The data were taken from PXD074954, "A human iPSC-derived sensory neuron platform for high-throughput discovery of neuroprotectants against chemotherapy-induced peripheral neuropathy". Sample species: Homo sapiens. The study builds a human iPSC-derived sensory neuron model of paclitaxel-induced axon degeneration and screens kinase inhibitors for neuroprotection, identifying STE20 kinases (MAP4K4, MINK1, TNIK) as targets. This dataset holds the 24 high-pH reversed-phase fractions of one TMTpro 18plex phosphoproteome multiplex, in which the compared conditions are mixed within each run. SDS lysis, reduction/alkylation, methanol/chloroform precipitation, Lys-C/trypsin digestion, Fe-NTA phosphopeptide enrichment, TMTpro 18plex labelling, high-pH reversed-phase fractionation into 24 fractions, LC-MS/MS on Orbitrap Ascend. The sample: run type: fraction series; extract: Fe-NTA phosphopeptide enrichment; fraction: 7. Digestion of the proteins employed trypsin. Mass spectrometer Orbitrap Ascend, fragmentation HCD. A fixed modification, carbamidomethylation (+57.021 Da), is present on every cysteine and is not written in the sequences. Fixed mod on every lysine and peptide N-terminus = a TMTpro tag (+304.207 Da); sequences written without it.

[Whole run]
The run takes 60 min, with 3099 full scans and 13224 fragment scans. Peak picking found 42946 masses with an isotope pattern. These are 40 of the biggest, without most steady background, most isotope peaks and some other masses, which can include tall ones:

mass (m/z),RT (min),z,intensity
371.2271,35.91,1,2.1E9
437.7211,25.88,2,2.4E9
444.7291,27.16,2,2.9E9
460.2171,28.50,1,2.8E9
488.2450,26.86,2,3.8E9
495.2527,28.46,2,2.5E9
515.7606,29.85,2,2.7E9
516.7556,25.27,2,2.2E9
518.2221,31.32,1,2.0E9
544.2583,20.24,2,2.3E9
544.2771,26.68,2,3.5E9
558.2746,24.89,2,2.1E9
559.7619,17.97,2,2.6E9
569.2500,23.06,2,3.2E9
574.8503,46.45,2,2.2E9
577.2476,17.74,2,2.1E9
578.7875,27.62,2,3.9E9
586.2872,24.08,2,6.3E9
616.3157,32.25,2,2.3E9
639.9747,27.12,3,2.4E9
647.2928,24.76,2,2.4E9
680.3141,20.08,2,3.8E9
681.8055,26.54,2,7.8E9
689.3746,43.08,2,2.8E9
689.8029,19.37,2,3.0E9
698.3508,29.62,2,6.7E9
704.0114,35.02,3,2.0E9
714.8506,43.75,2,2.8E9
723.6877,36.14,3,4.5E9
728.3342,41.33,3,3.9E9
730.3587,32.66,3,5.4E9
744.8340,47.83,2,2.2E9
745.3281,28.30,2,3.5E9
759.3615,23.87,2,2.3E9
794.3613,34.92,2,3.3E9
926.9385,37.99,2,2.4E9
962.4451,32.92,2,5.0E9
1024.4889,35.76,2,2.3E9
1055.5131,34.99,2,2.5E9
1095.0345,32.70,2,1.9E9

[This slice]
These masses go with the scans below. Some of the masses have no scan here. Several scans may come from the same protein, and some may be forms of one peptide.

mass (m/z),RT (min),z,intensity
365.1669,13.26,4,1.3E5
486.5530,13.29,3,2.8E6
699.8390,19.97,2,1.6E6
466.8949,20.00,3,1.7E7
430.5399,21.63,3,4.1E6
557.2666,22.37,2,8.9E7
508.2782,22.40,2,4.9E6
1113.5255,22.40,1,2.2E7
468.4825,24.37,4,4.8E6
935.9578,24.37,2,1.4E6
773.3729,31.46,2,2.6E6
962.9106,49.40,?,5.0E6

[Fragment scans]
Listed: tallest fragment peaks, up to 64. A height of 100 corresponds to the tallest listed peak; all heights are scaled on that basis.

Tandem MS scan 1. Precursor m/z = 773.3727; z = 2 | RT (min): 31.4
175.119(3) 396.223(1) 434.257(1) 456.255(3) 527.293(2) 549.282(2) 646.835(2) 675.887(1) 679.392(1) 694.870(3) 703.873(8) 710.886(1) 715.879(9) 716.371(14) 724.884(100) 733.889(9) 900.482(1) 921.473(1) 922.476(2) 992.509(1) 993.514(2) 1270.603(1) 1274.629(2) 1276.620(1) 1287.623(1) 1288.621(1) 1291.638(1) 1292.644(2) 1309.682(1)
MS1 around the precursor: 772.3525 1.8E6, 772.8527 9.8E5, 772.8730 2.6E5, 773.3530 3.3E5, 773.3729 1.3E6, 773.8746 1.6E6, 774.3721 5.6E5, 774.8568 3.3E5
Match: EDRFS[Phospho]APPSR [0.90]
From: YLP motif-containing protein 1 (YLPM1, P49750)
Peak annotations:
175.119(3)[y(1)] 396.223(1)[unassigned] 434.257(1)[b(1)] 456.255(3)[y(4)] 527.293(2)[y(5)] 549.282(2)[b(2)] 646.835(2)[unassigned] 675.887(1)[unassigned] 679.392(1)[unassigned] 694.870(3)[unassigned] 703.873(8)[unassigned] 710.886(1)[unassigned] 715.879(9)[unassigned] 716.371(14)[unassigned] 724.884(100)[unassigned] 733.889(9)[unassigned] 900.482(1)[unassigned] 921.473(1)[b(5)-98] 922.476(2)[unassigned] 992.509(1)[b(6)-98] 993.514(2)[unassigned] 1270.603(1)[unassigned] 1274.629(2)[unassigned] 1276.620(1)[unassigned] 1287.623(1)[unassigned] 1288.621(1)[unassigned] 1291.638(1)[unassigned] 1292.644(2)[unassigned] 1309.682(1)[unassigned]

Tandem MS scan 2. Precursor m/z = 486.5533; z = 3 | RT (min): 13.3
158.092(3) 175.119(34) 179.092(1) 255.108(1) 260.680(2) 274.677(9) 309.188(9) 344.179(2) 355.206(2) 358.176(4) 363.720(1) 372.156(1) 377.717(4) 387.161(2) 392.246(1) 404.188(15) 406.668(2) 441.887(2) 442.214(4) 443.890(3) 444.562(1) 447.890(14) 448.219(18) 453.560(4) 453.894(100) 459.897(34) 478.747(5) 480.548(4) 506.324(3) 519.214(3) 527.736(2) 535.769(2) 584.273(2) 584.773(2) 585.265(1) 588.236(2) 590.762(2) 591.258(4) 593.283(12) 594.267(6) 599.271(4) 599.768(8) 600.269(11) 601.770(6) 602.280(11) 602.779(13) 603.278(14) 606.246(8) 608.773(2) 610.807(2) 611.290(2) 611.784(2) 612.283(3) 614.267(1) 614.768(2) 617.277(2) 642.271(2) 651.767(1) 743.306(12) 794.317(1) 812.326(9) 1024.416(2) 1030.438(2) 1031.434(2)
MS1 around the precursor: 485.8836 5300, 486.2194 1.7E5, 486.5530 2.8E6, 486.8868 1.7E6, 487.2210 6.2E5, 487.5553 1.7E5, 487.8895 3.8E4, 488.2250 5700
Match: SRS[Phospho]HSDNDR [0.99]
From: Serine/arginine-rich splicing factor 10 (SRSF10, O75494)
Peak annotations:
158.092(3)[y(1)-17] 175.119(34)[y(1)] 179.092(1)[unassigned] 255.108(1)[unassigned] 260.680(2)[unassigned] 274.677(9)[b(2)(2+)] 309.188(9)[b(3)-98(2+)] 344.179(2)[unassigned] 355.206(2)[unassigned] 358.176(4)[b(3)(2+)] 363.720(1)[unassigned] 372.156(1)[y(6)(2+)] 377.717(4)[b(4)-98(2+)] 387.161(2)[y(3)-17] 392.246(1)[b(1)] 404.188(15)[y(3)] 406.668(2)[y(7)-98(2+)] 441.887(2)[unassigned] 442.214(4)[unassigned] 443.890(3)[unassigned] 444.562(1)[unassigned] 447.890(14)[unassigned] 448.219(18)[unassigned] 453.560(4)[unassigned] 453.894(100)[prec-98(3+)] 459.897(34)[unassigned] 478.747(5)[b(6)-98(2+)] 480.548(4)[prec-18(3+)] 506.324(3)[unassigned] 519.214(3)[y(4)] 527.736(2)[b(6)(2+)] 535.769(2)[b(7)-98(2+)] 584.273(2)[unassigned] 584.773(2)[unassigned] 585.265(1)[unassigned] 588.236(2)[y(5)-18] 590.762(2)[unassigned] 591.258(4)[unassigned] 593.283(12)[b(8)-98(2+)] 594.267(6)[unassigned] 599.271(4)[unassigned] 599.768(8)[unassigned] 600.269(11)[unassigned] 601.770(6)[unassigned] 602.280(11)[unassigned] 602.779(13)[unassigned] 603.278(14)[unassigned] 606.246(8)[y(5)] 608.773(2)[unassigned] 610.807(2)[unassigned] 611.290(2)[unassigned] 611.784(2)[unassigned] 612.283(3)[unassigned] 614.267(1)[unassigned] 614.768(2)[unassigned] 617.277(2)[unassigned] 642.271(2)[b(8)(2+)] 651.767(1)[unassigned] 743.306(12)[y(6)] 794.317(1)[unassigned] 812.326(9)[y(7)-98] 1024.416(2)[unassigned] 1030.438(2)[unassigned] 1031.434(2)[unassigned]

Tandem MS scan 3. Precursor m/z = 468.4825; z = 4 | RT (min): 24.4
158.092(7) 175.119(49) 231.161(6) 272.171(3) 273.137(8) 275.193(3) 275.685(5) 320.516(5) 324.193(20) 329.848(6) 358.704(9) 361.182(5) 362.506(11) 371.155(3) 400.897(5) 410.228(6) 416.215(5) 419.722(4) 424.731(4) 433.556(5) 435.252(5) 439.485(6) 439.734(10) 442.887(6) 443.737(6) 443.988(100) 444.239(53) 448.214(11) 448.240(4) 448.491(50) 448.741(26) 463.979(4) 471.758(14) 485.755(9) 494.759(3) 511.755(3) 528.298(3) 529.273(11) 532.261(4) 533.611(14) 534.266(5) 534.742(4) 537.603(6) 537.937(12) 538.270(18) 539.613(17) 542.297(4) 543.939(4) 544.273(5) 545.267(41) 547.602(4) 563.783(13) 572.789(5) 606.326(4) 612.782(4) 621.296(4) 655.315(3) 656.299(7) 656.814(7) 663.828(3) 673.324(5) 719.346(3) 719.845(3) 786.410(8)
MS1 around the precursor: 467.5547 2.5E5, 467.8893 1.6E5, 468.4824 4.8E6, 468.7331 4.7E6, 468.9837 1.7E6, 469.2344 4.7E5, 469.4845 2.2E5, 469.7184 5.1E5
Match: RADS[Phospho]DRIQPSADR [0.99]
From: Pleckstrin homology domain-containing family O member 1 (PLEKHO1, Q53GL0)
Peak annotations:
158.092(7)[y(1)-17] 175.119(49)[y(1)] 231.161(6)[b(1)(2+)] 272.171(3)[unassigned] 273.137(8)[y(5)(2+)] 275.193(3)[unassigned] 275.685(5)[unassigned] 320.516(5)[unassigned] 324.193(20)[b(3)(2+)] 329.848(6)[unassigned] 358.704(9)[b(4)-98(2+)] 361.182(5)[y(3)] 362.506(11)[b(6)(3+)] 371.155(3)[internal PSAD] 400.897(5)[unassigned] 410.228(6)[unassigned] 416.215(5)[b(5)-98(2+)] 419.722(4)[unassigned] 424.731(4)[unassigned] 433.556(5)[unassigned] 435.252(5)[unassigned] 439.485(6)[unassigned] 439.734(10)[unassigned] 442.887(6)[b(8)(3+)] 443.737(6)[unassigned] 443.988(100)[prec-98(4+)] 444.239(53)[prec-98(4+) iso1] 448.214(11)[y(4)] 448.240(4)[unassigned] 448.491(50)[unassigned] 448.741(26)[unassigned] 463.979(4)[prec-18(4+)] 471.758(14)[y(8)(2+)] 485.755(9)[unassigned] 494.759(3)[unassigned] 511.755(3)[unassigned] 528.298(3)[unassigned] 529.273(11)[y(9)(2+)] 532.261(4)[unassigned] 533.611(14)[unassigned] 534.266(5)[unassigned] 534.742(4)[b(6)-17(2+)] 537.603(6)[unassigned] 537.937(12)[unassigned] 538.270(18)[unassigned] 539.613(17)[unassigned] 542.297(4)[unassigned] 543.939(4)[unassigned] 544.273(5)[unassigned] 545.267(41)[y(5)] 547.602(4)[unassigned] 563.783(13)[y(10)-98(2+)] 572.789(5)[unassigned] 606.326(4)[unassigned] 612.782(4)[unassigned] 621.296(4)[y(11)-98(2+)] 655.315(3)[y(6)-18] 656.299(7)[y(6)-17] 656.814(7)[y(12)-98(2+)] 663.828(3)[b(8)(2+)] 673.324(5)[y(6)] 719.346(3)[unassigned] 719.845(3)[unassigned] 786.410(8)[y(7)]

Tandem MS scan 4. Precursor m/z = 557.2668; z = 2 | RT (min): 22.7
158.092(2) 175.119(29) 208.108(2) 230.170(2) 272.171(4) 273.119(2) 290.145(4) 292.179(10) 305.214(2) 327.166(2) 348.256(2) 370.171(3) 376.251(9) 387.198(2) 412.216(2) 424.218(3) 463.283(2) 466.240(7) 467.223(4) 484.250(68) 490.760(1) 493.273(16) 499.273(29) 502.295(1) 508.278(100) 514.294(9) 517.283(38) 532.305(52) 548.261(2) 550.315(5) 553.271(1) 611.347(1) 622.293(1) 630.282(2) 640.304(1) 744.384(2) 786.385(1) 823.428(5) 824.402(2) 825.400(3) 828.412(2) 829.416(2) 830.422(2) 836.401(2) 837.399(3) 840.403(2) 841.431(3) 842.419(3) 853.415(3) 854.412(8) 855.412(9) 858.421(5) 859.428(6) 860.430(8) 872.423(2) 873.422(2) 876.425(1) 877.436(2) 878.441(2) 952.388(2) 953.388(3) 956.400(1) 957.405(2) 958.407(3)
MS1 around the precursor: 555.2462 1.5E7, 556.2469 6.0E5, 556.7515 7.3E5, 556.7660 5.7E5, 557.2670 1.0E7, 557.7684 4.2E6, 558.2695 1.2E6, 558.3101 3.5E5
Match: ASS[Phospho]PPDR [0.99]
From: Arginine and glutamate-rich protein 1 (ARGLU1, Q9NWB6)
Peak annotations:
158.092(2)[y(1)-17] 175.119(29)[y(1)] 208.108(2)[unassigned] 230.170(2)[unassigned] 272.171(4)[unassigned] 273.119(2)[y(2)-17] 290.145(4)[y(2)] 292.179(10)[unassigned] 305.214(2)[intact tag] 327.166(2)[unassigned] 348.256(2)[a(1)] 370.171(3)[y(3)-17] 376.251(9)[b(1)] 387.198(2)[y(3)] 412.216(2)[unassigned] 424.218(3)[unassigned] 463.283(2)[b(2)] 466.240(7)[y(4)-18] 467.223(4)[y(4)-17] 484.250(68)[y(4)] 490.760(1)[unassigned] 493.273(16)[unassigned] 499.273(29)[unassigned] 502.295(1)[unassigned] 508.278(100)[prec-98(2+)] 514.294(9)[unassigned] 517.283(38)[unassigned] 532.305(52)[b(3)-98] 548.261(2)[prec-18(2+)] 550.315(5)[unassigned] 553.271(1)[y(5)-98] 611.347(1)[unassigned] 622.293(1)[unassigned] 630.282(2)[b(3)] 640.304(1)[y(6)-98] 744.384(2)[unassigned] 786.385(1)[unassigned] 823.428(5)[unassigned] 824.402(2)[unassigned] 825.400(3)[unassigned] 828.412(2)[unassigned] 829.416(2)[unassigned] 830.422(2)[unassigned] 836.401(2)[unassigned] 837.399(3)[unassigned] 840.403(2)[unassigned] 841.431(3)[b(6)-98] 842.419(3)[unassigned] 853.415(3)[unassigned] 854.412(8)[unassigned] 855.412(9)[unassigned] 858.421(5)[unassigned] 859.428(6)[unassigned] 860.430(8)[unassigned] 872.423(2)[unassigned] 873.422(2)[unassigned] 876.425(1)[unassigned] 877.436(2)[unassigned] 878.441(2)[unassigned] 952.388(2)[unassigned] 953.388(3)[unassigned] 956.400(1)[unassigned] 957.405(2)[unassigned] 958.407(3)[unassigned]

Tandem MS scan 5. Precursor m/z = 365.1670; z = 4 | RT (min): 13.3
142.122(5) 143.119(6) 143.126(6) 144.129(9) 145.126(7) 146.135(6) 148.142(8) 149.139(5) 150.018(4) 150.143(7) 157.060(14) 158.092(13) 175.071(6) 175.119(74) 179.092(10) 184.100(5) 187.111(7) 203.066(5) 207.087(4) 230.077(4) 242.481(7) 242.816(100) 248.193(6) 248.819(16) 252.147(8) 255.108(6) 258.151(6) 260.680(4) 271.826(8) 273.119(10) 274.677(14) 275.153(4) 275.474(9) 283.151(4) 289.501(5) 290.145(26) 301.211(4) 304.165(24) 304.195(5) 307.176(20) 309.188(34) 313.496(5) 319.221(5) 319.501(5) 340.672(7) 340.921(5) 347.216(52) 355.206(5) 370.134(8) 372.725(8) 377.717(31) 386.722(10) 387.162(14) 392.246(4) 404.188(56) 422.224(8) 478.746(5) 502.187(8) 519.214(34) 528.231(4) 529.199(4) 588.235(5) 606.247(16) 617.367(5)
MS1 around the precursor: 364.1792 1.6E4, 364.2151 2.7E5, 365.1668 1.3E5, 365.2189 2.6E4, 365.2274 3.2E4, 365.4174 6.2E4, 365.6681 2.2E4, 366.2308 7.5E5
Same neutral mass as scan 2, in a different charge state and at about the same time. The peaks in common include that scan's b(1), b(2)(2+), y(1), y(3), y(4) and y(5).
Match: SRS[Phospho]HSDNDR [0.95]
From: Serine/arginine-rich splicing factor 10 (SRSF10, O75494)
Peak annotations:
142.122(5)[unassigned] 143.119(6)[unassigned] 143.126(6)[unassigned] 144.129(9)[unassigned] 145.126(7)[unassigned] 146.135(6)[unassigned] 148.142(8)[unassigned] 149.139(5)[unassigned] 150.018(4)[unassigned] 150.143(7)[unassigned] 157.060(14)[unassigned] 158.092(13)[y(1)-17] 175.071(6)[internal SD-28] 175.119(74)[y(1)] 179.092(10)[unassigned] 184.100(5)[unassigned] 187.111(7)[unassigned] 203.066(5)[internal SD] 207.087(4)[unassigned] 230.077(4)[internal DN] 242.481(7)[unassigned] 242.816(100)[unassigned] 248.193(6)[unassigned] 248.819(16)[unassigned] 252.147(8)[unassigned] 255.108(6)[unassigned] 258.151(6)[unassigned] 260.680(4)[unassigned] 271.826(8)[unassigned] 273.119(10)[y(2)-17] 274.677(14)[b(2)(2+)] 275.153(4)[unassigned] 275.474(9)[unassigned] 283.151(4)[unassigned] 289.501(5)[unassigned] 290.145(26)[y(2)] 301.211(4)[unassigned] 304.165(24)[unassigned] 304.195(5)[unassigned] 307.176(20)[unassigned] 309.188(34)[b(3)-98(2+)] 313.496(5)[unassigned] 319.221(5)[unassigned] 319.501(5)[unassigned] 340.672(7)[prec-98(4+)] 340.921(5)[prec-98(4+) iso1] 347.216(52)[unassigned] 355.206(5)[unassigned] 370.134(8)[unassigned] 372.725(8)[unassigned] 377.717(31)[b(4)-98(2+)] 386.722(10)[unassigned] 387.162(14)[y(3)-17] 392.246(4)[b(1)] 404.188(56)[y(3)] 422.224(8)[unassigned] 478.746(5)[b(6)-98(2+)] 502.187(8)[y(4)-17] 519.214(34)[y(4)] 528.231(4)[unassigned] 529.199(4)[unassigned] 588.235(5)[y(5)-18] 606.247(16)[y(5)] 617.367(5)[b(3)-98]

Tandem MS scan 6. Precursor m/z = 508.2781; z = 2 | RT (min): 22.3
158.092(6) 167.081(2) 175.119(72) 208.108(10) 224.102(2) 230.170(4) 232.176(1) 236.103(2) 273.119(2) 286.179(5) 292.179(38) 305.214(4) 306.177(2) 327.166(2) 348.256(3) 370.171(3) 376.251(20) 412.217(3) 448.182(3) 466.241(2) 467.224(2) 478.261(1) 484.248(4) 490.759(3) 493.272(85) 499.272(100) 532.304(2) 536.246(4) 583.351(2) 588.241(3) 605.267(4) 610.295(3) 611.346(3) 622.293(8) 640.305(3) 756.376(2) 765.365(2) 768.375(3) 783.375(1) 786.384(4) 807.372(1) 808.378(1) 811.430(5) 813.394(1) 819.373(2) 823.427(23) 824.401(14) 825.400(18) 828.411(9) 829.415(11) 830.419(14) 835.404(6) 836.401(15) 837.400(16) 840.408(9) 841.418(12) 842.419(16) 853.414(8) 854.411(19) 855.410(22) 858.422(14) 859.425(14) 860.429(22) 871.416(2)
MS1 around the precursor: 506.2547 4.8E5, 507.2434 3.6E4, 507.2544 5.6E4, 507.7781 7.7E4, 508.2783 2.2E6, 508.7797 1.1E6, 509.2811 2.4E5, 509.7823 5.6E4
Relative to scan 4, this peptide measures about 97.98 Da lighter. Shared peaks include that scan's b(1), y(1) and y(4). Moved by the same mass: scan 4's b(3) to 532.304.
Match: ASS[Dehydrated]PPDR [0.70]; else AS[Dehydrated]SPPDR [0.15]
The peaks do not settle the modification site.
From: Arginine and glutamate-rich protein 1 (ARGLU1, Q9NWB6)
Peak annotations for the first candidate:
158.092(6)[y(1)-17] 167.081(2)[unassigned] 175.119(72)[y(1)] 208.108(10)[unassigned] 224.102(2)[unassigned] 230.170(4)[unassigned] 232.176(1)[unassigned] 236.103(2)[unassigned] 273.119(2)[y(2)-17] 286.179(5)[unassigned] 292.179(38)[unassigned] 305.214(4)[intact tag] 306.177(2)[unassigned] 327.166(2)[unassigned] 348.256(3)[a(1)] 370.171(3)[y(3)-17] 376.251(20)[b(1)] 412.217(3)[unassigned] 448.182(3)[unassigned] 466.241(2)[y(4)-18] 467.224(2)[y(4)-17] 478.261(1)[unassigned] 484.248(4)[y(4)] 490.759(3)[unassigned] 493.272(85)[unassigned] 499.272(100)[prec-18(2+)] 532.304(2)[b(3)] 536.246(4)[y(5)-17] 583.351(2)[unassigned] 588.241(3)[unassigned] 605.267(4)[unassigned] 610.295(3)[unassigned] 611.346(3)[b(4)-18] 622.293(8)[y(6)-18] 640.305(3)[y(6)] 756.376(2)[unassigned] 765.365(2)[unassigned] 768.375(3)[unassigned] 783.375(1)[unassigned] 786.384(4)[unassigned] 807.372(1)[unassigned] 808.378(1)[unassigned] 811.430(5)[unassigned] 813.394(1)[unassigned] 819.373(2)[unassigned] 823.427(23)[b(6)-18] 824.401(14)[unassigned] 825.400(18)[unassigned] 828.411(9)[unassigned] 829.415(11)[unassigned] 830.419(14)[unassigned] 835.404(6)[unassigned] 836.401(15)[unassigned] 837.400(16)[unassigned] 840.408(9)[unassigned] 841.418(12)[unassigned] 842.419(16)[unassigned] 853.414(8)[unassigned] 854.411(19)[unassigned] 855.410(22)[unassigned] 858.422(14)[unassigned] 859.425(14)[unassigned] 860.429(22)[unassigned] 871.416(2)[unassigned]

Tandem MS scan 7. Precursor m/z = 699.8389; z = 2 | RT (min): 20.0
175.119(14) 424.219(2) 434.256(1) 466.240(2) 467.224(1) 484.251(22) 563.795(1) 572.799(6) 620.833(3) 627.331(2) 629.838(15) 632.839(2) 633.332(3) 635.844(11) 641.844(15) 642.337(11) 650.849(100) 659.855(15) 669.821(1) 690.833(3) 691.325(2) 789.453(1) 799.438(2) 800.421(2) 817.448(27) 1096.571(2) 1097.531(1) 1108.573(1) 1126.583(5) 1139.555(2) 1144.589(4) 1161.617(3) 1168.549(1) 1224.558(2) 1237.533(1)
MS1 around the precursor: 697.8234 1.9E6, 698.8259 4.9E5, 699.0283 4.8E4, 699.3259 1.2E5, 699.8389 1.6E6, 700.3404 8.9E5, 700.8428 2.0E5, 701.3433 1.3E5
Match: ERASS[Phospho]PPDR [0.85]
From: Arginine and glutamate-rich protein 1 (ARGLU1, Q9NWB6)
Peak annotations:
175.119(14)[y(1)] 424.219(2)[unassigned] 434.256(1)[b(1)] 466.240(2)[y(4)-18] 467.224(1)[y(4)-17] 484.251(22)[y(4)] 563.795(1)[b(8)-98(2+)] 572.799(6)[unassigned] 620.833(3)[unassigned] 627.331(2)[unassigned] 629.838(15)[unassigned] 632.839(2)[unassigned] 633.332(3)[unassigned] 635.844(11)[unassigned] 641.844(15)[unassigned] 642.337(11)[unassigned] 650.849(100)[prec-98(2+)] 659.855(15)[unassigned] 669.821(1)[unassigned] 690.833(3)[prec-18(2+)] 691.325(2)[prec-17(2+)] 789.453(1)[unassigned] 799.438(2)[unassigned] 800.421(2)[unassigned] 817.448(27)[b(5)-98] 1096.571(2)[unassigned] 1097.531(1)[unassigned] 1108.573(1)[unassigned] 1126.583(5)[b(8)-98] 1139.555(2)[unassigned] 1144.589(4)[unassigned] 1161.617(3)[unassigned] 1168.549(1)[unassigned] 1224.558(2)[b(8)] 1237.533(1)[unassigned]

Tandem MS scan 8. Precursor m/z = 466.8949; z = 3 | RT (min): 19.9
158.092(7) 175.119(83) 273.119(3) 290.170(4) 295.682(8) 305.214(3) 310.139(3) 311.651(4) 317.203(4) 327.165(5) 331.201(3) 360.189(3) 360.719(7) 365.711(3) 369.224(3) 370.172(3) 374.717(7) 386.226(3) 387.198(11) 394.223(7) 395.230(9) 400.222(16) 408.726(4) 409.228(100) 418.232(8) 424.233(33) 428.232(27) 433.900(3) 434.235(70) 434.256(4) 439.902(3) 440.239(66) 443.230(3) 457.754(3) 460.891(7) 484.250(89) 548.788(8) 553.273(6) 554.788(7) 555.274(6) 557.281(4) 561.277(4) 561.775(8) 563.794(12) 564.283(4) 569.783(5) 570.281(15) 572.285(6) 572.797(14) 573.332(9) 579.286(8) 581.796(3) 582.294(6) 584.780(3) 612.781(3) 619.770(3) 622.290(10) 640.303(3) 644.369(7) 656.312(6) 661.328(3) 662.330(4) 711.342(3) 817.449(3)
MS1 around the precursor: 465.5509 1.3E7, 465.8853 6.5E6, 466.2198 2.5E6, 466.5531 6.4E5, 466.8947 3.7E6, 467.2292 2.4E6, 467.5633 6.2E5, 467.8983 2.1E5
Same neutral mass as scan 7, at another charge and at about the same time. The peaks in common include that scan's b(1), y(1) and y(4).
Match: ERASS[Phospho]PPDR [0.90]; else ERAS[Phospho]SPPDR [0.05]
The peaks do not settle the modification site.
From: Arginine and glutamate-rich protein 1 (ARGLU1, Q9NWB6)
Peak annotations for the first candidate:
158.092(7)[y(1)-17] 175.119(83)[y(1)] 273.119(3)[y(2)-17] 290.170(4)[unassigned] 295.682(8)[b(2)(2+)] 305.214(3)[intact tag] 310.139(3)[internal PPD] 311.651(4)[unassigned] 317.203(4)[unassigned] 327.165(5)[unassigned] 331.201(3)[b(3)(2+)] 360.189(3)[unassigned] 360.719(7)[unassigned] 365.711(3)[b(4)-18(2+)] 369.224(3)[unassigned] 370.172(3)[y(3)-17] 374.717(7)[b(4)(2+)] 386.226(3)[unassigned] 387.198(11)[y(3)] 394.223(7)[unassigned] 395.230(9)[unassigned] 400.222(16)[unassigned] 408.726(4)[unassigned] 409.228(100)[b(5)-98(2+)] 418.232(8)[unassigned] 424.233(33)[unassigned] 428.232(27)[unassigned] 433.900(3)[unassigned] 434.235(70)[prec-98(3+)] 434.256(4)[b(1)] 439.902(3)[unassigned] 440.239(66)[unassigned] 443.230(3)[unassigned] 457.754(3)[b(6)-98(2+)] 460.891(7)[prec-18(3+)] 484.250(89)[y(4)] 548.788(8)[unassigned] 553.273(6)[y(5)-98] 554.788(7)[unassigned] 555.274(6)[unassigned] 557.281(4)[unassigned] 561.277(4)[unassigned] 561.775(8)[unassigned] 563.794(12)[b(8)-98(2+)] 564.283(4)[unassigned] 569.783(5)[unassigned] 570.281(15)[unassigned] 572.285(6)[unassigned] 572.797(14)[unassigned] 573.332(9)[b(2)-17] 579.286(8)[unassigned] 581.796(3)[unassigned] 582.294(6)[unassigned] 584.780(3)[unassigned] 612.781(3)[b(8)(2+)] 619.770(3)[unassigned] 622.290(10)[unassigned] 640.303(3)[y(6)-98] 644.369(7)[b(3)-17] 656.312(6)[unassigned] 661.328(3)[unassigned] 662.330(4)[unassigned] 711.342(3)[y(7)-98] 817.449(3)[b(5)-98]

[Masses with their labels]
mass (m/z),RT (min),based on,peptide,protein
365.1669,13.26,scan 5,SRS[Phospho]HSDNDR,SRSF10
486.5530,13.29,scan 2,SRS[Phospho]HSDNDR,SRSF10
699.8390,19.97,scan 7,ERASS[Phospho]PPDR,ARGLU1
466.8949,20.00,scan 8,ERASS[Phospho]PPDR (site uncertain),ARGLU1
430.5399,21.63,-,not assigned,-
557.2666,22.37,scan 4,ASS[Phospho]PPDR,ARGLU1
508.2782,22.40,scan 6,ASS[Dehydrated]PPDR (site uncertain),ARGLU1
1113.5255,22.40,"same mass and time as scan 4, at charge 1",ASS[Phospho]PPDR,ARGLU1
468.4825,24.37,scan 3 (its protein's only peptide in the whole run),RADS[Phospho]DRIQPSADR,PLEKHO1 (rests on one peptide)
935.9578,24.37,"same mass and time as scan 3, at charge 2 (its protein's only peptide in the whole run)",RADS[Phospho]DRIQPSADR,PLEKHO1 (rests on one peptide)
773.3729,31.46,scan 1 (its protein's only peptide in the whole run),EDRFS[Phospho]APPSR,YLPM1 (rests on one peptide)
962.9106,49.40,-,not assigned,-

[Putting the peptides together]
- Scans 4, 6, 7 and 8: 2 peptides of Arginine and glutamate-rich protein 1 (ARGLU1, Q9NWB6). These scans cover residues 73-81 of its 273 residues.